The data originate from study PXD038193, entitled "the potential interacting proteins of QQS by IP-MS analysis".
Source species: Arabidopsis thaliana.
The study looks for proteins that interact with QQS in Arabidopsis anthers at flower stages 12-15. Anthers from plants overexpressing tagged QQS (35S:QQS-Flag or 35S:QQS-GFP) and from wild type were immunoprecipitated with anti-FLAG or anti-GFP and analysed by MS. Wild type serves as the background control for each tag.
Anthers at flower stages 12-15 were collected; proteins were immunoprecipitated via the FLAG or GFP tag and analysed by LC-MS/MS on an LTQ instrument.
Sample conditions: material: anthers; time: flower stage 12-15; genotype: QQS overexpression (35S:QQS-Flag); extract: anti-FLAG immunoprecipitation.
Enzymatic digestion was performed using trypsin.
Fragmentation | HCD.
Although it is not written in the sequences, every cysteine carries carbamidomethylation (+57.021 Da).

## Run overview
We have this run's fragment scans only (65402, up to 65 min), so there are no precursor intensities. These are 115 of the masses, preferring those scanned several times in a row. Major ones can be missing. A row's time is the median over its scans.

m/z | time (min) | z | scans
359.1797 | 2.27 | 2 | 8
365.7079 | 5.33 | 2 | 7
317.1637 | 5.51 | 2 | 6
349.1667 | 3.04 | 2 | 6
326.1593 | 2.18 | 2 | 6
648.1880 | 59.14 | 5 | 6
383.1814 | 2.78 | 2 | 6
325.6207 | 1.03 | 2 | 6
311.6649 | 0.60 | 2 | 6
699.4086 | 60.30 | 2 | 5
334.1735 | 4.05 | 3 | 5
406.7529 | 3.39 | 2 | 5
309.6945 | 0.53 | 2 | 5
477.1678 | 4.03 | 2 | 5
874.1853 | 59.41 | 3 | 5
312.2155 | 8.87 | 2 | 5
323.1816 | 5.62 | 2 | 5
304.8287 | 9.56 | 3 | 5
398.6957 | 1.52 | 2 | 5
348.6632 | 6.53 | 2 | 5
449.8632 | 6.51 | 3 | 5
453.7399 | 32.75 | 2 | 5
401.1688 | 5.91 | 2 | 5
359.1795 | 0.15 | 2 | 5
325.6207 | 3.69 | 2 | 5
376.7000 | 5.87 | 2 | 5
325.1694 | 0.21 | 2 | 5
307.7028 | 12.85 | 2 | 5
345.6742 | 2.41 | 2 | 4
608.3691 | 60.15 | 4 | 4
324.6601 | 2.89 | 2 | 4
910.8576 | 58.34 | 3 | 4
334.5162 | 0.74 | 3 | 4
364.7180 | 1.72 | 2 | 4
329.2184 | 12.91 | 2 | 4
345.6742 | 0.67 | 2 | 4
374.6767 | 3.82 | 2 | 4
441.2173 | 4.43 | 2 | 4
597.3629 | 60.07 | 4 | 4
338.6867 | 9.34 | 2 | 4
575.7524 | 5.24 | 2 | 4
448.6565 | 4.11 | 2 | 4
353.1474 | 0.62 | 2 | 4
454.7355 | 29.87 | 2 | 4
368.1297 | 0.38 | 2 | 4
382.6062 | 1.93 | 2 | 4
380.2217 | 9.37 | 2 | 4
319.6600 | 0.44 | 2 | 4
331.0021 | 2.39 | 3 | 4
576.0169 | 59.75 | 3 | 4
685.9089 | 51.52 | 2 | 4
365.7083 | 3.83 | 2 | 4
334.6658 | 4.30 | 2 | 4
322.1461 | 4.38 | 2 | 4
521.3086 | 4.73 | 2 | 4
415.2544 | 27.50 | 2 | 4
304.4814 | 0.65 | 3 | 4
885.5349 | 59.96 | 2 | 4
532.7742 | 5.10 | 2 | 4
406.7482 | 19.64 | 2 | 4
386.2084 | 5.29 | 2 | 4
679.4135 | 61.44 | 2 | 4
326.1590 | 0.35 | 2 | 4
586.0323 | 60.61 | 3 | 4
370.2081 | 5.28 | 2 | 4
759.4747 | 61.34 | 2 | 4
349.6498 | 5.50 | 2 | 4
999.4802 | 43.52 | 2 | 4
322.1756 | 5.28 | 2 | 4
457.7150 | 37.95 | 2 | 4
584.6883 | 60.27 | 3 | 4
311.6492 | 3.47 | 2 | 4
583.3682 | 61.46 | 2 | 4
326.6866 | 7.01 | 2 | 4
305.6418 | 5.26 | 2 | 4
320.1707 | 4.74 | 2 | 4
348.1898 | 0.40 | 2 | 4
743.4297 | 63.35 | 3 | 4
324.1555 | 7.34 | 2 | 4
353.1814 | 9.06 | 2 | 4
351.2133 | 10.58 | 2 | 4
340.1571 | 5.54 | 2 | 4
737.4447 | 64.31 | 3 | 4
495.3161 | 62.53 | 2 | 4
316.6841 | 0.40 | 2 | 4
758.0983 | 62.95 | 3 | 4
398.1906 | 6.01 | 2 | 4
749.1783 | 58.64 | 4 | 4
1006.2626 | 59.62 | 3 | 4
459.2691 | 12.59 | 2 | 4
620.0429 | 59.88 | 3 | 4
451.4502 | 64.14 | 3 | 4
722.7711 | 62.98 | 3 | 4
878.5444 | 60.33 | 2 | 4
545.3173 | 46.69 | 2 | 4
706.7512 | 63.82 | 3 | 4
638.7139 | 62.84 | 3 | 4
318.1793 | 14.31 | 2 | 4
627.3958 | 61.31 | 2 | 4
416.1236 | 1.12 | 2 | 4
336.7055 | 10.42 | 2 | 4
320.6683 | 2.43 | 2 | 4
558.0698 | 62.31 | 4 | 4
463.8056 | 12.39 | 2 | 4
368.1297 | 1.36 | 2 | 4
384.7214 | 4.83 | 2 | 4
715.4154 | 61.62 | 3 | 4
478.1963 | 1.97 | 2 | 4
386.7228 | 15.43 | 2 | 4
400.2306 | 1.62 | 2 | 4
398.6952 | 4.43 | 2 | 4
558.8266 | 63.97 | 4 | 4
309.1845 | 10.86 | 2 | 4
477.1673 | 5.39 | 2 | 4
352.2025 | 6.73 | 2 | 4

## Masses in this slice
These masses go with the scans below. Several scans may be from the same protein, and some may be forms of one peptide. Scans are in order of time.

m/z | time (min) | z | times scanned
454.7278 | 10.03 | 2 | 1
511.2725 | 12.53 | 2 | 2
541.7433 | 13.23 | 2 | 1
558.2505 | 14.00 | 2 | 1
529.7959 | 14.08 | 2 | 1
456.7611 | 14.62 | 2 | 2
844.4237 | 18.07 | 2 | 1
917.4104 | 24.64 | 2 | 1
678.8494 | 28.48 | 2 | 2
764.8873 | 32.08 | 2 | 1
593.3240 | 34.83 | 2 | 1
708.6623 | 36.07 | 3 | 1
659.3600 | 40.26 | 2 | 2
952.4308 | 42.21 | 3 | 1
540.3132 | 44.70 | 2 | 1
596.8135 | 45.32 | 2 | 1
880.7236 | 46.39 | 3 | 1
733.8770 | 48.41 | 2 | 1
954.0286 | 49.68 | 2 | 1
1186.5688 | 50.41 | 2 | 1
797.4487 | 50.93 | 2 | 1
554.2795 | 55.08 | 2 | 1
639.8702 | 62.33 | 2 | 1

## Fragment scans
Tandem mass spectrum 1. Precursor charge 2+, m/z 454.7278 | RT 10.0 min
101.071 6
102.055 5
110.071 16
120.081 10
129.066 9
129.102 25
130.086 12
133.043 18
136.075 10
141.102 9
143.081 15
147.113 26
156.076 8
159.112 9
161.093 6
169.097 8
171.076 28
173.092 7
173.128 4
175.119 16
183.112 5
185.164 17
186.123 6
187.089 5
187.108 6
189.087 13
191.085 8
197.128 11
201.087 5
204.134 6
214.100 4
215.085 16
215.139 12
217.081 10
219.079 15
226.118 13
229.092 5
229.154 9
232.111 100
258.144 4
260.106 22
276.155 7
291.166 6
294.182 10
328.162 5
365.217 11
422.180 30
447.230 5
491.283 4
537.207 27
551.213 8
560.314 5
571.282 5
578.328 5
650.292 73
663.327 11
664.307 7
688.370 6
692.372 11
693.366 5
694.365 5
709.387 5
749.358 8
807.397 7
Ion assignments:
147.113 → y1+
129.102 → y1-H2O+
189.087 → a2+
130.086 → y1-NH3+
365.217 → y3+
692.372 → y6+
217.081 → b2+
120.081 → Imm-F
294.182 → y2+
807.397 → y7+
578.328 → y5+
First choice: TDNNVAFK (probable, 90%)
From: Vesicle-associated protein 1-1 (PVA11, Q8VZ95) (or a close relative)
Probable co-eluting peptide: CVLDSCR, 2+, precursor 455.20. Ions: y1+ 175.119, b2+ 260.106, y3+ 422.180, y4+ 537.207, y5+ 650.292, y6+ 749.358

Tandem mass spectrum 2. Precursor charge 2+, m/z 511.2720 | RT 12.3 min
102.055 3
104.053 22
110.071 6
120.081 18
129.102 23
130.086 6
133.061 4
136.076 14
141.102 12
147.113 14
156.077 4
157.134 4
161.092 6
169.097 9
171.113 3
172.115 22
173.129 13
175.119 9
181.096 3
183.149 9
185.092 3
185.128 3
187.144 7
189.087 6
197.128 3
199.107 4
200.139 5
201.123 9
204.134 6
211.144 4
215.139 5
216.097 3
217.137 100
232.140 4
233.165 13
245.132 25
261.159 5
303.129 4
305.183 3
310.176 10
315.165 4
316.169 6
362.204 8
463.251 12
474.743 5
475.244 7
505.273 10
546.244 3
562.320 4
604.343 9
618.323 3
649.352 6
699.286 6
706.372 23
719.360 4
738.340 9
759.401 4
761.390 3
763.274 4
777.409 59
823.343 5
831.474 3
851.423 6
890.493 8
Ion assignments:
217.137 → a2+
777.409 → y9+
245.132 → b2+
706.372 → y8+
129.102 → y1-H2O+
104.053 → Imm-M
147.113 → y1+
173.129 → int VT-CO
463.251 → y5+
201.123 → int VT
362.204 → y4+
890.493 → y10+
130.086 → y1-NH3+
649.352 → y7+
316.169 → b3+
157.134 → int LA-CO
759.401 → y9-H2O+
562.320 → y6+
315.165 → int AGSV
185.128 → int LA
305.183 → y3+
216.097 → int AGS
First choice: MLAGSVTGGTK (secure, 99%)
From: Probable cinnamyl alcohol dehydrogenase 1 (CAD1, Q9CAI3)

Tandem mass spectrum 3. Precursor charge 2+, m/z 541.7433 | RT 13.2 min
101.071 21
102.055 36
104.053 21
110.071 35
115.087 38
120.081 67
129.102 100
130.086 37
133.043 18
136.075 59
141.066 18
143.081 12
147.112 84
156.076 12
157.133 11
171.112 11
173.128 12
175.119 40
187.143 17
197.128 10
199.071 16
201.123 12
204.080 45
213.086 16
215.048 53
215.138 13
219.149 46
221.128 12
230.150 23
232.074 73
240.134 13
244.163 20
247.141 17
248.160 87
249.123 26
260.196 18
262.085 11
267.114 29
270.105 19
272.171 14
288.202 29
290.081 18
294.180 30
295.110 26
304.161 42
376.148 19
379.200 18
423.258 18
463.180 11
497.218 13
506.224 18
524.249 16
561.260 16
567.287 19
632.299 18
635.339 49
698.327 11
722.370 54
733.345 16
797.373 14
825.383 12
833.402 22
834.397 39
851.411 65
Ion assignments:
129.102 → y1-H2O+
147.112 → y1+
232.074 → b2+
851.411 → y7+
136.075 → Imm-Y
722.370 → y6+
635.339 → y5+
204.080 → a2+
130.086 → y1-NH3+
102.055 → Imm-E
833.402 → y7-H2O+
376.148 → int PDY
423.258 → y3+
133.043 → Imm-C(cam)
506.224 → y8++
260.196 → y2+
497.218 → y8-H2O++
463.180 → int SPDY
First choice: ACESPDYIK (secure, 99%)
From: Tubulin gamma-2 chain (TUBG2, P38558) (or a close relative)

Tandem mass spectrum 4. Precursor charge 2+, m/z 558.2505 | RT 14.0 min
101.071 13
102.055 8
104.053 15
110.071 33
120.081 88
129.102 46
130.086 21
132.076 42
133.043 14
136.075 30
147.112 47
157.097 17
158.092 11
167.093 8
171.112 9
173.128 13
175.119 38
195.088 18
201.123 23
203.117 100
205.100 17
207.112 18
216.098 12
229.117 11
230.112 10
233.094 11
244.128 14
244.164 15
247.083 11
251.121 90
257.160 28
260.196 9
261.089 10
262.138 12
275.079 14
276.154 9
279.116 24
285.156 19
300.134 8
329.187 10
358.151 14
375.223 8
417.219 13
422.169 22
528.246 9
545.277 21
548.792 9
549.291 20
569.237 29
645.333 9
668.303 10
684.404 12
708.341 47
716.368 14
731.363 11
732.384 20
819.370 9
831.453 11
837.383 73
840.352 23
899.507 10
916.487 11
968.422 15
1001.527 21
Ion assignments:
251.121 → a2+
120.081 → Imm-F
837.383 → y6+
708.341 → y5+
175.119 → y1+
136.075 → Imm-Y
279.116 → b2+
545.277 → y4+
968.422 → y7+
104.053 → Imm-M
101.071 → Imm-Q
417.219 → y3+
158.092 → y1-NH3+
528.246 → y4-NH3+
819.370 → y6-H2O+
102.055 → Imm-E
First choice: FMEYQNQR (secure, 99%)
From: Ferritin-1, chloroplastic (FER1, Q39101)
Probable co-eluting peptide: NCGDVFCDK, 2+, precursor 557.72. Ions: y1+ 147.112, y2+ 262.138, b2+ 275.079, y3+ 422.169, y4+ 569.237, y5+ 668.303, y7+ 840.352

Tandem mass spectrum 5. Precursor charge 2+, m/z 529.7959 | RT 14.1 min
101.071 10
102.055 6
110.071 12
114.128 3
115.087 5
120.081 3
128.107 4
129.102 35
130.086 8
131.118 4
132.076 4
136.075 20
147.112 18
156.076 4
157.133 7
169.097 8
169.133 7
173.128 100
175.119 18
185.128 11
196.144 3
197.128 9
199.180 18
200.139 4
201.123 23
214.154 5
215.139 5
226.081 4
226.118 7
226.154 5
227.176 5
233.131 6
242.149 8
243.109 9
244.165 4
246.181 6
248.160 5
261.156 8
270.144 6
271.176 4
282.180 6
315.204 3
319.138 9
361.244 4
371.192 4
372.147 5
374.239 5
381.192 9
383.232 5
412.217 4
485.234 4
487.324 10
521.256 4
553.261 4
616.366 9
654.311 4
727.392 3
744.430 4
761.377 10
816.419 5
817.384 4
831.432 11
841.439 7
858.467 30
Ion assignments:
173.128 → a2+
129.102 → y1-H2O+
858.467 → y7+
201.123 → b2+
147.112 → y1+
101.071 → Imm-Q
487.324 → y4+
616.366 → y5+
130.086 → y1-NH3+
841.439 → y7-NH3+
246.181 → y2+
102.055 → Imm-E
374.239 → y3+
744.430 → y6+
244.165 → y4++
485.234 → int NQEL
371.192 → int QEL
727.392 → y6-NH3+
First choice: TVNQELQVK (secure, 99%)
From: Dolichyl-diphosphooligosaccharide--protein glycosyltransferase subunit 1B (OST1B, Q9ZUA0)

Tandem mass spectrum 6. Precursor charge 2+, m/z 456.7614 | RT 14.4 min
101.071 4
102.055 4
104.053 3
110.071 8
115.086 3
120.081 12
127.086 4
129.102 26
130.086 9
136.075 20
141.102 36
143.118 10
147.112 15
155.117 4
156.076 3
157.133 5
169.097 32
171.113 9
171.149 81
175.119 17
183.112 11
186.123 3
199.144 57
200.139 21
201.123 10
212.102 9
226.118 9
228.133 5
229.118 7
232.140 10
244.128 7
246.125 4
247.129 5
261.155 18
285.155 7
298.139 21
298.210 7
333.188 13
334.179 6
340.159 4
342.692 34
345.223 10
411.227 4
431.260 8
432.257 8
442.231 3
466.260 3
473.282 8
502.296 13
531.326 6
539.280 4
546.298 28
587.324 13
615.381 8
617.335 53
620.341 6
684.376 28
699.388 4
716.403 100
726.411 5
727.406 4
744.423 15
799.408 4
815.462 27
Ion assignments:
141.102 → a2+
169.097 → b2+
815.462 → y8+
129.102 → y1-H2O+
298.139 → b3+
261.155 → y2+
744.423 → y7+
147.112 → y1+
502.296 → y5+
130.086 → y1-NH3+
431.260 → y4+
615.381 → y6+
285.155 → int GIN
244.128 → y2-NH3+
726.411 → y7-H2O+
411.227 → b4+
539.280 → b6+
102.055 → Imm-E
First choice: PAEIAGINK (probable, 90%)

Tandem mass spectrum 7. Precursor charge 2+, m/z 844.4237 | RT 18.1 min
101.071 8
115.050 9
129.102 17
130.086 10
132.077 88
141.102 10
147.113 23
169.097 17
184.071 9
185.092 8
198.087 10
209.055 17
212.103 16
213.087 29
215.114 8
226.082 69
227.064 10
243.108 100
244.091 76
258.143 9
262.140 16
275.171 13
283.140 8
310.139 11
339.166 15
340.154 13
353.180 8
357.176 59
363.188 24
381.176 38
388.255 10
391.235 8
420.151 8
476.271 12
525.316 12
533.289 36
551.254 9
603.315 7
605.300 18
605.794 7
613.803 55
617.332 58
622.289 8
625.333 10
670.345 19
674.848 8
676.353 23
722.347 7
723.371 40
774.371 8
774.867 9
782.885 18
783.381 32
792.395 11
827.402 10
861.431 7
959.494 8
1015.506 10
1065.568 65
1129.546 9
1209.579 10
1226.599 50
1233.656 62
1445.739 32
Ion assignments:
243.108 → b2+
226.082 → b2-NH3+
1065.568 → y9+
1233.656 → y11+
357.176 → int ENL
617.332 → y11++
723.371 → y13++
381.176 → int PDPA
533.289 → y9++
1445.739 → y13+
147.113 → y1+
129.102 → y1-H2O+
339.166 → int ENL-H2O
275.171 → y2+
525.316 → y4+
310.139 → int PDP
388.255 → y3+
130.086 → y1-NH3+
258.143 → y2-NH3+
353.180 → int PAPS
215.114 → a2+
101.071 → Imm-Q
674.848 → y12++
First choice: NQPDPAPSENLHIQK (secure, 99%)
From: hypothetical protein (AXX17_At1g17890, A0A178W6J0)

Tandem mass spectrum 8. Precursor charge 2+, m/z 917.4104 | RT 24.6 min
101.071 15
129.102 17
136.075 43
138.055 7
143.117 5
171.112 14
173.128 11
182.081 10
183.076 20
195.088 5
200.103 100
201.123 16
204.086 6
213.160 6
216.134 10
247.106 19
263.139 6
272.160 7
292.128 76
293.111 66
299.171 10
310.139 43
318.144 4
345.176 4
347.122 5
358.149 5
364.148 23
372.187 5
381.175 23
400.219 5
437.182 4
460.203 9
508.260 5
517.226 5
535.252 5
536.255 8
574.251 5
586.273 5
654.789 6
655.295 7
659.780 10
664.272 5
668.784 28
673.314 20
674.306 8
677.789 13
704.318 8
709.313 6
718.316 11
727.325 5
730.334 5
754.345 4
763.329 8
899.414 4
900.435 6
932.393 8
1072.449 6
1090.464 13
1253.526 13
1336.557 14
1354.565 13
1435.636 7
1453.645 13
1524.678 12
Ion assignments:
200.103 → int AQ
292.128 → y2-H2O+
293.111 → y2-NH3+
310.139 → y2+
136.075 → Imm-Y
668.784 → b14-H2O++
364.148 → y3-NH3+
381.175 → y3+
673.314 → b7+
201.123 → int TV
101.071 → Imm-Q
171.112 → int VA
1336.557 → b14-H2O+
1253.526 → b13+
677.789 → b14++
1090.464 → b12+
1354.565 → b14+
1453.645 → b15+
1524.678 → b16+
173.128 → int TV-CO
718.316 → b15-H2O++
182.081 → y1+
216.134 → b2+
299.171 → int VAQ
460.203 → b4+
932.393 → b10+
272.160 → int TVA
1435.636 → b15-H2O+
1072.449 → b12-H2O+
400.219 → int TVAQ
517.226 → b5+
727.325 → b15++
143.117 → int VA-CO
347.122 → int GSDS
574.251 → b6+
730.334 → b8+
345.176 → b3+
First choice: SKEDGGVGSDSAYTVAQY (secure, 99%)
From: hypothetical protein (AXX17_At1g17890, A0A178W6J0)

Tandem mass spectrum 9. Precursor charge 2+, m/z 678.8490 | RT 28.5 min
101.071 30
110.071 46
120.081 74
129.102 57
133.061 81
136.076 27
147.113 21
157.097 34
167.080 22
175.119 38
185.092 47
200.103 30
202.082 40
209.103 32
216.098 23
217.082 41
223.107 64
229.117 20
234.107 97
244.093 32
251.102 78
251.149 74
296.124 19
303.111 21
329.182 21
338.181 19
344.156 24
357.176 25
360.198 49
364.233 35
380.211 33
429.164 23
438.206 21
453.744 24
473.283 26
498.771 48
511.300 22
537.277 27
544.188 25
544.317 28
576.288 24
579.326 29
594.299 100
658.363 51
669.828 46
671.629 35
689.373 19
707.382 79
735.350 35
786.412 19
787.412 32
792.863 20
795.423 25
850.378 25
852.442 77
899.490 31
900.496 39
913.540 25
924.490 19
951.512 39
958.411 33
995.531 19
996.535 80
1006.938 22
Ion assignments:
234.107 → y2+
133.061 → y1+
251.149 → b2+
120.081 → Imm-F
658.363 → b6-H2O+
110.071 → Imm-H
217.082 → y2-NH3+
364.233 → b3+
380.211 → b7-H2O++
101.071 → Imm-Q
579.326 → b5+
453.744 → b8-H2O++
344.156 → y3-H2O+
216.098 → y2-H2O+
329.182 → int LTN
995.531 → b9+
924.490 → b8+
First choice: LHLTNPTFAQTN (secure, 99%)
From: Tubulin gamma-2 chain (TUBG2, P38558) (or a close relative)

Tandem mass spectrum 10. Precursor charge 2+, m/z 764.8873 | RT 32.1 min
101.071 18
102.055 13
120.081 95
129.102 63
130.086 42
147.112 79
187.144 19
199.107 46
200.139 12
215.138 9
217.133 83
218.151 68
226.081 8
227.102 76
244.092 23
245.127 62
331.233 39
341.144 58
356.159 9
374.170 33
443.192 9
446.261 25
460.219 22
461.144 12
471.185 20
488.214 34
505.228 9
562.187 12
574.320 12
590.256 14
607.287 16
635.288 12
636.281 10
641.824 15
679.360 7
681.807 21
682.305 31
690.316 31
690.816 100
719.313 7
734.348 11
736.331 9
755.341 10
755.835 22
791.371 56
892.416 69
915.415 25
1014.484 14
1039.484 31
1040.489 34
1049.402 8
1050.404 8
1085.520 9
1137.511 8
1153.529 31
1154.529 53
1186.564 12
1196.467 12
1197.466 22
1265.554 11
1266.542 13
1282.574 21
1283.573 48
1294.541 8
Ion assignments:
120.081 → Imm-F
147.112 → y1+
129.102 → y1-H2O+
130.086 → y1-NH3+
915.415 → y9+
187.144 → a2+
101.071 → Imm-Q
1014.484 → y10+
102.055 → Imm-E
1186.564 → y12+
215.138 → b2+
1085.520 → y11+
First choice: TLQTAVGTFGGEGYK (probable, 90%)
From: Phosphoglycerate mutase-like protein 2 (At1g58280, F4IBB2)
Probable co-eluting peptide: FPENFTGCQDLAK, 2+, precursor 763.85. Ions: b2+ 245.127, y3+ 331.233, b3+ 374.170, y4+ 446.261, b4+ 488.214, y5+ 574.320, y6+ 734.348, b6+ 736.331, y7+ 791.371, y8+ 892.416, y9+ 1039.484, y10+ 1153.529, b10+ 1196.467, y11+ 1282.574

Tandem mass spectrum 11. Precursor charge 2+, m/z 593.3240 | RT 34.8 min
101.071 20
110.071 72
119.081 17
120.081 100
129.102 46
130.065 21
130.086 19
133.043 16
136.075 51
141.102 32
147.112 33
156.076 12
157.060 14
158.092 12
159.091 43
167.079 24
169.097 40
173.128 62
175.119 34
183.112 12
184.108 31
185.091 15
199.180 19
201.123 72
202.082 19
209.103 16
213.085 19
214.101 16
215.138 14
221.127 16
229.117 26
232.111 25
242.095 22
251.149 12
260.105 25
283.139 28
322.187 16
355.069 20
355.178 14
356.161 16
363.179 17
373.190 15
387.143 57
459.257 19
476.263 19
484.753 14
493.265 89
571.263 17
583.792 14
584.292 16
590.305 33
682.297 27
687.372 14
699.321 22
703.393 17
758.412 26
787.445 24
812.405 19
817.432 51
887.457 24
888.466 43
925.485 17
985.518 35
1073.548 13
Ion assignments:
493.265 → y9++
201.123 → b2+
173.128 → a2+
817.432 → y7+
888.466 → y8+
985.518 → y9+
175.119 → y1+
590.305 → y5+
283.139 → int PAN
476.263 → y4+
363.179 → y3+
703.393 → y6+
484.753 → y9-NH3++
158.092 → y1-NH3+
183.112 → b2-H2O+
First choice: ISPANLNLGMR (secure, 99%)
From: Probable cinnamyl alcohol dehydrogenase 1 (CAD1, Q9CAI3)

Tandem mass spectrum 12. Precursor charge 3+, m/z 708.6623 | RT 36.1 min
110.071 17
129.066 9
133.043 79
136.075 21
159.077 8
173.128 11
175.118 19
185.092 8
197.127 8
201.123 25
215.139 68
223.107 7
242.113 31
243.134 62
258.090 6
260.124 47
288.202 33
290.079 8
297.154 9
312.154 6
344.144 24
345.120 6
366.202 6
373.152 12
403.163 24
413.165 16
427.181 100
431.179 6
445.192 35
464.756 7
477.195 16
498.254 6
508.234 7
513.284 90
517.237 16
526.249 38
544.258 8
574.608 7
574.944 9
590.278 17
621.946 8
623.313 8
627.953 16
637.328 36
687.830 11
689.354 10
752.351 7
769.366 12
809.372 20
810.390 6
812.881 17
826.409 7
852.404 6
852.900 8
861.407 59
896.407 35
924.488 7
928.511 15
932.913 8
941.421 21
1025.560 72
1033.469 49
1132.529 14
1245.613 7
Ion assignments:
133.043 → Imm-C(cam)
215.139 → a2+
243.134 → b2+
861.407 → y15++
1033.469 → y9+
637.328 → y5+
896.407 → y8+
288.202 → y2+
403.163 → b3+
136.075 → Imm-Y
941.421 → y16++
809.372 → y7+
175.118 → y1+
812.881 → y14++
110.071 → Imm-H
590.278 → int PSYEL
477.195 → int PSYE
517.237 → y9++
627.953 → y16+++
1132.529 → y10+
769.366 → y13++
687.830 → y12++
574.944 → y15+++ isotope
623.313 → y11++
185.092 → int PS
290.079 → int EC
932.913 → y16-NH3++
852.900 → y15-NH3++
1245.613 → y11+
752.351 → y6+
508.234 → y9-H2O++
574.608 → y15+++
345.120 → int CPS
258.090 → int CP
852.404 → y15-H2O++
First choice: IECPSYELVHSGN[+0.9840]GYEIR (secure, 99%)
From: hypothetical protein (AXX17_At1g17890, A0A178W6J0)

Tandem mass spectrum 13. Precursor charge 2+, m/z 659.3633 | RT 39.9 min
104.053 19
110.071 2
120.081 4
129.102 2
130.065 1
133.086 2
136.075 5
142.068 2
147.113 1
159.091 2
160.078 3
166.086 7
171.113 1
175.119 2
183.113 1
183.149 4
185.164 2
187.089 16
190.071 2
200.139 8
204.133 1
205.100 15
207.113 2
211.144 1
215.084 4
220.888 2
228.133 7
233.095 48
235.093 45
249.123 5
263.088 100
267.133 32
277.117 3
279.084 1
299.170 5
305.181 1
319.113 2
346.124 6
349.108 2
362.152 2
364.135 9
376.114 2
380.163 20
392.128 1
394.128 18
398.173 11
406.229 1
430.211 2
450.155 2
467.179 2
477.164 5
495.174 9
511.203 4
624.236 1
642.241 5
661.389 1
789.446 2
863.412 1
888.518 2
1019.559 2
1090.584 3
Ion assignments:
104.053 → Imm-M
200.139 → a2+
228.133 → b2+
299.170 → b3+
1090.584 → y11+
129.102 → y1-H2O+
888.518 → y9+
1019.559 → y10+
789.446 → y8+
430.211 → b4+
147.113 → y1+
204.133 → y2+
406.229 → y4+
661.389 → y7+
305.181 → y3+
First choice: NLAMVQALATTGK (probable, 90%)
From: Dolichyl-diphosphooligosaccharide--protein glycosyltransferase subunit 1B (OST1B, Q9ZUA0)

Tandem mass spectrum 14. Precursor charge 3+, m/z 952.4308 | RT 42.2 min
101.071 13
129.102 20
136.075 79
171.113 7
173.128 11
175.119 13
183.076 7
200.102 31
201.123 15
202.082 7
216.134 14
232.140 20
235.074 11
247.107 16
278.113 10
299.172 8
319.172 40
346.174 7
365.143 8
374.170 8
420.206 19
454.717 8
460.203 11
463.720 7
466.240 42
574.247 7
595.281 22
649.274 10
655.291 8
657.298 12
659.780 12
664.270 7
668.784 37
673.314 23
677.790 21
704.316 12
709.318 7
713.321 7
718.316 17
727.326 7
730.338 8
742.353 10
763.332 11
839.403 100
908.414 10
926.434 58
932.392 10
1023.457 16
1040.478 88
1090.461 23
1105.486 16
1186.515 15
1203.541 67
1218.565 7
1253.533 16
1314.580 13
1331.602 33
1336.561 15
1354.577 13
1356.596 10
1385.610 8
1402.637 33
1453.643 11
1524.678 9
Relative to scan 8, the neutral mass is about 1021.46 Da heavier. The peaks in common include scan 8's b10+, b12+, b13+, b14+, b14++, b15+, b15++ and b16+. Shifted by that mass: scan 8's y1+ to 1203.541 (y10+ here), y2+ to 1331.602 (y11+ here), y3+ to 1402.637 (y12+ here).
Ion assignments:
839.403 → y7+
1040.478 → y9+
136.075 → Imm-Y
1203.541 → y10+
926.434 → y8+
466.240 → y4+
319.172 → y3+
668.784 → b14-H2O++
1331.602 → y11+
1402.637 → y12+
200.102 → int AQ
673.314 → b7+
1090.461 → b12+
595.281 → y5+
677.790 → b14++
232.140 → y2+
420.206 → y7++
718.316 → b15-H2O++
1253.533 → b13+
1023.457 → y9-NH3+
1336.561 → b14-H2O+
1186.515 → y10-NH3+
201.123 → int TV
216.134 → b2+
101.071 → Imm-Q
1314.580 → y11-NH3+
1354.577 → b14+
175.119 → y1+
657.298 → y11-H2O++
1453.643 → b15+
173.128 → int TV-CO
460.203 → b4+
742.353 → y6+
278.113 → int YN
932.392 → b10+
1524.678 → b16+
365.143 → int YNS
1385.610 → y12-NH3+
374.170 → int PFE
299.172 → int VAQ
454.717 → y8-H2O++
730.338 → b8+
574.247 → b6+
727.326 → b15++
171.113 → int VA
202.082 → int NS
463.720 → y8++
First choice: SKEDGGVGSDSAYTVAQYNSPFEFSGR (secure, 99%)
From: hypothetical protein (AXX17_At1g17890, A0A178W6J0)

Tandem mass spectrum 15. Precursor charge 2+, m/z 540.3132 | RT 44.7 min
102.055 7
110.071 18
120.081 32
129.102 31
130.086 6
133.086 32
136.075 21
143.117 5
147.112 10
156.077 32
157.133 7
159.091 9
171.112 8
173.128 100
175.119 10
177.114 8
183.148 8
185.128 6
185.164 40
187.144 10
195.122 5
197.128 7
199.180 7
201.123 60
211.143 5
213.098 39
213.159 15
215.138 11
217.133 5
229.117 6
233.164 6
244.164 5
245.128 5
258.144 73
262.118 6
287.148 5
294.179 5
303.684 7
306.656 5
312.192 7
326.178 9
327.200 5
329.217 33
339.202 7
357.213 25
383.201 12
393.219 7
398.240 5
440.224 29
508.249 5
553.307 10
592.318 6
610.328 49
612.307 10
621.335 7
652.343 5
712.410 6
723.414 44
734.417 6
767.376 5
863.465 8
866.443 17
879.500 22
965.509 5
Ion assignments:
173.128 → a2+
258.144 → b3+
201.123 → b2+
610.328 → y7+
723.414 → y8+
185.164 → int VI-CO
213.098 → y2+
329.217 → a4+
156.077 → y1+
440.224 → y5+
357.213 → b4+
879.500 → y10+
110.071 → Imm-H
213.159 → int VI
383.201 → y4+
553.307 → y6+
326.178 → y3+
171.112 → int LG
339.202 → b4-H2O+
143.117 → int LG-CO
327.200 → int GVIG
First choice: SLGVIGLGGLGH (secure, 99%)
From: Probable cinnamyl alcohol dehydrogenase 1 (CAD1, Q9CAI3)

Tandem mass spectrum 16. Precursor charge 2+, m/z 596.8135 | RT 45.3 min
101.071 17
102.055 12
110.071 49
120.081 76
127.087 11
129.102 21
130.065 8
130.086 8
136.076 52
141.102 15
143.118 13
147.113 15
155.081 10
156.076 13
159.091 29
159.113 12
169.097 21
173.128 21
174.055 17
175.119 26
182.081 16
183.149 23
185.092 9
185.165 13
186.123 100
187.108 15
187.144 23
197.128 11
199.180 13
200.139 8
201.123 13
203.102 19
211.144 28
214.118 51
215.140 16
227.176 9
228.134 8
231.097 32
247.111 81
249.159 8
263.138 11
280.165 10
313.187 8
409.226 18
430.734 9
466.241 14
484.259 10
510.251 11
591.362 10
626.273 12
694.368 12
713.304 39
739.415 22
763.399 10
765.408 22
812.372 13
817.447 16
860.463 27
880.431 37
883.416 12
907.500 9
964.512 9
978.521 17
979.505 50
Ion assignments:
186.123 → a2+
120.081 → Imm-F
214.118 → b2+
979.505 → y9+
880.431 → y8+
175.119 → y1+
765.408 → y7+
694.368 → y6+
510.251 → y4+
313.187 → b3+
First choice: NVVDAALFMGR (secure, 99%)
From: Nuclear pore complex protein NUP96 (NUP96, Q8LLD0)

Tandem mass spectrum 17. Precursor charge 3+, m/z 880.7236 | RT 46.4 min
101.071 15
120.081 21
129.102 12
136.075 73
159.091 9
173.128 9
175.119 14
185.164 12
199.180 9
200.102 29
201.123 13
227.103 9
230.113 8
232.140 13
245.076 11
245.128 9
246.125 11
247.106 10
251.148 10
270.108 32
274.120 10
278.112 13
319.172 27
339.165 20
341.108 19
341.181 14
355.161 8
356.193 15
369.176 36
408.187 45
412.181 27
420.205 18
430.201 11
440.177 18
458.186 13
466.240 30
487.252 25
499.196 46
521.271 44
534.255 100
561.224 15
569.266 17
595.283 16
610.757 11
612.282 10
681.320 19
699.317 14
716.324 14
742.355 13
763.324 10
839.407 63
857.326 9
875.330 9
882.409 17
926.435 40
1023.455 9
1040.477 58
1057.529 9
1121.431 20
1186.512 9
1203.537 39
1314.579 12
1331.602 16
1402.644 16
Compared with scan 14, the neutral mass is about 215.12 Da lighter. Shared peaks include that scan's y6+, y7+, y7++, y8+, y9+, y10+, y11+ and y12+. Moved by the same mass: that scan's b4+ to 245.076 (b2+ here), b7+ to 458.186 (b5+ here), b12+ to 875.330 (b10+ here).
Ion assignments:
136.075 → Imm-Y
839.407 → y7+
1040.477 → y9+
926.435 → y8+
1203.537 → y10+
466.240 → y4+
200.102 → int AQ
319.172 → y3+
120.081 → Imm-F
1121.431 → b12-H2O+
341.108 → b4-H2O+
440.177 → b5-H2O+
420.205 → y7++
1331.602 → y11+
595.283 → y5+
1402.644 → y12+
101.071 → Imm-Q
175.119 → y1+
458.186 → b5+
232.140 → y2+
201.123 → int TV
742.355 → y6+
278.112 → int YN
1314.579 → y11-NH3+
245.076 → b2+
875.330 → b10+
1023.455 → y9-NH3+
1186.512 → y10-NH3+
857.326 → b10-H2O+
245.128 → int PF
173.128 → int TV-CO
First choice: EDGGVGSDSAYTVAQYNSPFEFSGR (secure, 99%)
From: hypothetical protein (AXX17_At1g17890, A0A178W6J0)

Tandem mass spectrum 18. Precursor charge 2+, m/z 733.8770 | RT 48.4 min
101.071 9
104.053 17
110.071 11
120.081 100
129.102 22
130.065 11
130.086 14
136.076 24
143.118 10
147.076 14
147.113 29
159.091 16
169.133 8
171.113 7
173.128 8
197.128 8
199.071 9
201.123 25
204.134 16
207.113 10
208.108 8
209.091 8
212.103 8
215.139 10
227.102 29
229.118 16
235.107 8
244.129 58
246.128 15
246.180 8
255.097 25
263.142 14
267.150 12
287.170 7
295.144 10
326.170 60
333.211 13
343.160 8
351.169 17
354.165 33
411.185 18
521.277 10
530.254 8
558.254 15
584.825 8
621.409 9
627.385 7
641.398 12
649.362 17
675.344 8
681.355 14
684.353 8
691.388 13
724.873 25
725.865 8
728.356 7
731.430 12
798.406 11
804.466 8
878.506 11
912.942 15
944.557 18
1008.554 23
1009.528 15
Ion assignments:
120.081 → Imm-F
147.113 → y1+
724.873 → p-H2O++
129.102 → y1-H2O+
130.086 → y1-NH3+
333.211 → y3+
731.430 → y7+
878.506 → y8+
101.071 → a1+
208.108 → b2-H2O+
209.091 → b2-NH3+
246.180 → y2+
First choice: QPFSEFGEIVSVK (probable, 90%)
From: Polyadenylate-binding protein RBP47C' (RBP47C', Q9SX80)

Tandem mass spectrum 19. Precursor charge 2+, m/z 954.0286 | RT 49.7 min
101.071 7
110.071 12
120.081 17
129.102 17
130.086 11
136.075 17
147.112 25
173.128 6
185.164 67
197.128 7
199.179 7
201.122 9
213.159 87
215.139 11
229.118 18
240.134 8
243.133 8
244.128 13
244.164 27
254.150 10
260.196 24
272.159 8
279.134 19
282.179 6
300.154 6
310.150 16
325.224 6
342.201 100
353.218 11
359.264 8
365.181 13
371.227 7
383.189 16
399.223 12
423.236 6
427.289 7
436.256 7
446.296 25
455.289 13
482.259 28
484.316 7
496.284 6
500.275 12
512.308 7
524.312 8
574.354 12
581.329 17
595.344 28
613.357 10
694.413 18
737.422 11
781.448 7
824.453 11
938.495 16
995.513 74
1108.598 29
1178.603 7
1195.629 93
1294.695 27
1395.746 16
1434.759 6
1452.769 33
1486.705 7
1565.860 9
Ion assignments:
342.201 → b3+
1195.629 → y11+
213.159 → b2+
995.513 → y9+
185.164 → a2+
1452.769 → y14+
1108.598 → y10+
595.344 → b6-H2O+
1294.695 → y12+
446.296 → y4+
147.112 → y1+
260.196 → y2+
229.118 → int VE
694.413 → b7-H2O+
136.075 → Imm-Y
129.102 → y1-H2O+
938.495 → y8+
1395.746 → y13+
455.289 → b4+
574.354 → y5+
399.223 → int VELG
215.139 → int EL-CO
824.453 → y7+
737.422 → y6+
130.086 → y1-NH3+
613.357 → b6+
254.150 → int LGT-H2O
201.122 → int TV
1565.860 → y15+
243.133 → int EL
272.159 → int LGT
359.264 → y3+
1178.603 → y11-NH3+
101.071 → Imm-Q
427.289 → a4+
371.227 → int LGTV
484.316 → a5+
512.308 → b5+
781.448 → b8-H2O+
173.128 → int TV-CO
300.154 → int ELG
1434.759 → y14-H2O+
First choice: IVELGTVSLGNSYQSVLK (secure, 99%)
From: T4O12.23 (Q9LQR6)

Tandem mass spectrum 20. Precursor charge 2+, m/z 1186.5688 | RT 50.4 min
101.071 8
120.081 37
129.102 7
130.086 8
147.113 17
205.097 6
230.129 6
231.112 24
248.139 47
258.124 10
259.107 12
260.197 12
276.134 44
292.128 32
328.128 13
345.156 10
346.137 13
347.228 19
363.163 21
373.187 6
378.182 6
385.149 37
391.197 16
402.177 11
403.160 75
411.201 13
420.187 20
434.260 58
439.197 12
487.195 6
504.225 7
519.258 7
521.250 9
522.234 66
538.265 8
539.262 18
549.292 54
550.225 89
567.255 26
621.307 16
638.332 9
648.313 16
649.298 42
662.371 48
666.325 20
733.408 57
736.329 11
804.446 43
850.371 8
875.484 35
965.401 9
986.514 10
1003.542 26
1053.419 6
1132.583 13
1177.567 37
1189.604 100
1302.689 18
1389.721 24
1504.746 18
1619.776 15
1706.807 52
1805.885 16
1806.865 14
Ion assignments:
1189.604 → y12+
550.225 → b5-NH3+
403.160 → b4-NH3+
434.260 → y4+
733.408 → y7+
549.292 → y5+
1706.807 → y17+
662.371 → y6+
248.139 → a2+
276.134 → b2+
804.446 → y8+
649.298 → b6-NH3+
1177.567 → p-H2O++
120.081 → Imm-F
875.484 → y9+
292.128 → int FSG
1003.542 → y10+
567.255 → b5+
1389.721 → y14+
363.163 → b3+
420.187 → b4+
666.325 → b6+
347.228 → y3+
1504.746 → y15+
1302.689 → y13+
539.262 → a5+
147.113 → y1+
1805.885 → y18+
391.197 → int SGFV
648.313 → b6-H2O+
1619.776 → y16+
1132.583 → y11+
346.137 → b3-NH3+
260.197 → y2+
439.197 → int FSGF
259.107 → b2-NH3+
736.329 → b7-NH3+
402.177 → b4-H2O+
345.156 → b3-H2O+
986.514 → y10-NH3+
258.124 → b2-H2O+
965.401 → b9-H2O+
638.332 → a6+
130.086 → y1-NH3+
101.071 → a1+
850.371 → b8-H2O+
129.102 → y1-H2O+
1053.419 → b10-NH3+
205.097 → int GF
First choice: QFSGFVSDDSIGEQAAALDSSLK (secure, 99%)
From: hypothetical protein (AXX17_At1g17890, A0A178W6J0)

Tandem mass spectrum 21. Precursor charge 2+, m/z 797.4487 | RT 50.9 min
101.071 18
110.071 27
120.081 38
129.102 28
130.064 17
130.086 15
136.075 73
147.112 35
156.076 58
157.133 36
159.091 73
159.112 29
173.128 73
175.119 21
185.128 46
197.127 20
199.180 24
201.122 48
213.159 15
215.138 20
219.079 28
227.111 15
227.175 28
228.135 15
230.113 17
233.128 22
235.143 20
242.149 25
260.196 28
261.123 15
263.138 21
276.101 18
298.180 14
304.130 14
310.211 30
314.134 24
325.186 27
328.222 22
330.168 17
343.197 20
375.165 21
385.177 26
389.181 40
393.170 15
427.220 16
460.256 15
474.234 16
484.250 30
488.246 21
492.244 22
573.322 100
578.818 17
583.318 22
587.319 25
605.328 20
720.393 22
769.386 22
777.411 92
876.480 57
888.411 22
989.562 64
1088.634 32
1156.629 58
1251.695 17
Ion assignments:
573.322 → y5+
777.411 → y7+
136.075 → Imm-Y
989.562 → y9+
876.480 → y8+
185.128 → b2+
389.181 → int GFPS
120.081 → Imm-F
157.133 → a2+
147.112 → y1+
1088.634 → y10+
129.102 → y1-H2O+
260.196 → y2+
325.186 → b4-H2O+
242.149 → b3+
587.319 → b6-H2O+
314.134 → int PSE
720.393 → y6+
488.246 → b5-H2O+
263.138 → int YV
235.143 → int YV-CO
343.197 → b4+
605.328 → b6+
230.113 → int AGT
1251.695 → y11+
427.220 → int PSEI
213.159 → int VL
130.086 → y1-NH3+
First choice: IAGTYVLVGFPSEIK (secure, 99%)
From: Probable cinnamyl alcohol dehydrogenase 1 (CAD1, Q9CAI3)

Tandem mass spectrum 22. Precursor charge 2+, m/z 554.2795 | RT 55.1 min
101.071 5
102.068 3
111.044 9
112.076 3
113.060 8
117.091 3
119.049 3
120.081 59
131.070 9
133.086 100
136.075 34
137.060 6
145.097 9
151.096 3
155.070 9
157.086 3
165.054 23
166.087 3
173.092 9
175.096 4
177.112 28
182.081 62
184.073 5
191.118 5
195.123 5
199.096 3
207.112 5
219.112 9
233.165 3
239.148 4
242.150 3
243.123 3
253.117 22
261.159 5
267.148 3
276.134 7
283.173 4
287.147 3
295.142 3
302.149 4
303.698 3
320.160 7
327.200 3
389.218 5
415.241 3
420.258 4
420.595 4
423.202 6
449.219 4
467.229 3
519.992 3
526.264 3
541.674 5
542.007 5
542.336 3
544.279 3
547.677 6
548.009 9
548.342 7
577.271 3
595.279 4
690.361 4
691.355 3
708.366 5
Ion assignments:
182.081 → y1+
120.081 → Imm-F
136.075 → Imm-Y
253.117 → y2+
145.097 → a2+
173.092 → b2+
320.160 → b3+
423.202 → int FFQ
708.366 → b6+
389.218 → int FQL
101.071 → Imm-Q
449.219 → b4-H2O+
595.279 → b5+
690.361 → b6-H2O+
302.149 → b3-H2O+
691.355 → b6-NH3+
577.271 → b5-H2O+
467.229 → b4+
First choice: TAFFQLFAY (secure, 99%)
From: hypothetical protein (AXX17_At1g17890, A0A178W6J0)

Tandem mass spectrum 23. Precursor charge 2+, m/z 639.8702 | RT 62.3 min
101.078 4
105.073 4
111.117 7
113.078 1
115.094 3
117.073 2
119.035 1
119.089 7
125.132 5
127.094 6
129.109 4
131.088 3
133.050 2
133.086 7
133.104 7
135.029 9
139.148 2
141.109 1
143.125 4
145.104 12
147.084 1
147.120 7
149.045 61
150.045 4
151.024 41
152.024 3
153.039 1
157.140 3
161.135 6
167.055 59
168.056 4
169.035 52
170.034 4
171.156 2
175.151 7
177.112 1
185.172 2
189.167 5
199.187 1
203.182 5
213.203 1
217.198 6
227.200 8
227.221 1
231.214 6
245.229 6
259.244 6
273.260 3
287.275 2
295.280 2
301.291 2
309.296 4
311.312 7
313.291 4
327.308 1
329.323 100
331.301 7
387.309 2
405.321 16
Ion assignments: none made
First choice: unassigned

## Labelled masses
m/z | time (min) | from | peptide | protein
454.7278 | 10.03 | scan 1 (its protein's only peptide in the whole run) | TDNNVAFK | PVA11 (or a close relative) (rests on one peptide)
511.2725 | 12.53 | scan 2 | MLAGSVTGGTK | CAD1
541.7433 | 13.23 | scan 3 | ACESPDYIK | TUBG2 (or a close relative)
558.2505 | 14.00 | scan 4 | FMEYQNQR | FER1
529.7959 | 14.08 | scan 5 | TVNQELQVK | OST1B
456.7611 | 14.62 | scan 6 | PAEIAGINK | -
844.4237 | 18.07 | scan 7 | NQPDPAPSENLHIQK | hypothetical protein (A0A178W6J0)
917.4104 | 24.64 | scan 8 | SKEDGGVGSDSAYTVAQY | hypothetical protein (A0A178W6J0)
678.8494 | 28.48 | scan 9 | LHLTNPTFAQTN | TUBG2 (or a close relative)
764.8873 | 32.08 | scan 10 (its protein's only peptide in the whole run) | TLQTAVGTFGGEGYK | At1g58280 (rests on one peptide)
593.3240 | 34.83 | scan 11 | ISPANLNLGMR | CAD1
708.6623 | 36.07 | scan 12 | IECPSYELVHSGN[+0.9840]GYEIR | hypothetical protein (A0A178W6J0)
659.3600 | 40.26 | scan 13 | NLAMVQALATTGK | OST1B
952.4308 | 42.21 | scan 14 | SKEDGGVGSDSAYTVAQYNSPFEFSGR | hypothetical protein (A0A178W6J0)
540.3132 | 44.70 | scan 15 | SLGVIGLGGLGH | CAD1
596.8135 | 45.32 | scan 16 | NVVDAALFMGR | NUP96
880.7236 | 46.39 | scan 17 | EDGGVGSDSAYTVAQYNSPFEFSGR | hypothetical protein (A0A178W6J0)
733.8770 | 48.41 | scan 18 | QPFSEFGEIVSVK | RBP47C'
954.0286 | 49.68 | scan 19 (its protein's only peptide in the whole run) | IVELGTVSLGNSYQSVLK | T4O12.23 (Q9LQR6) (rests on one peptide)
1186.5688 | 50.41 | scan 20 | QFSGFVSDDSIGEQAAALDSSLK | hypothetical protein (A0A178W6J0)
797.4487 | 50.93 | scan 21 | IAGTYVLVGFPSEIK | CAD1
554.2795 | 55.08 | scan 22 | TAFFQLFAY | hypothetical protein (A0A178W6J0)
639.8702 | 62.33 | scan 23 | no label | -

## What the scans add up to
- Scans 2, 11, 15 and 21: 4 peptides of Probable cinnamyl alcohol dehydrogenase 1 (CAD1, Q9CAI3). These scans cover residues 184-195 and 268-304 of its 355 residues.
- Scans 3 and 9: 2 peptides of Tubulin gamma-2 chain (TUBG2, P38558). These scans cover residues 218-229 and 440-448 of its 474 residues. Each could also come from a close relative.
- Scans 5 and 13: 2 peptides of Dolichyl-diphosphooligosaccharide--protein glycosyltransferase subunit 1B (OST1B, Q9ZUA0). These scans cover residues 73-85 and 387-395 of its 464 residues.
- Scans 7, 8, 12, 14, 17, 20 and 22: 7 peptides of hypothetical protein (AXX17_At1g17890, A0A178W6J0). These scans cover residues 45-62, 86-94, 137-151, 161-183 and 194-220 of its 232 residues.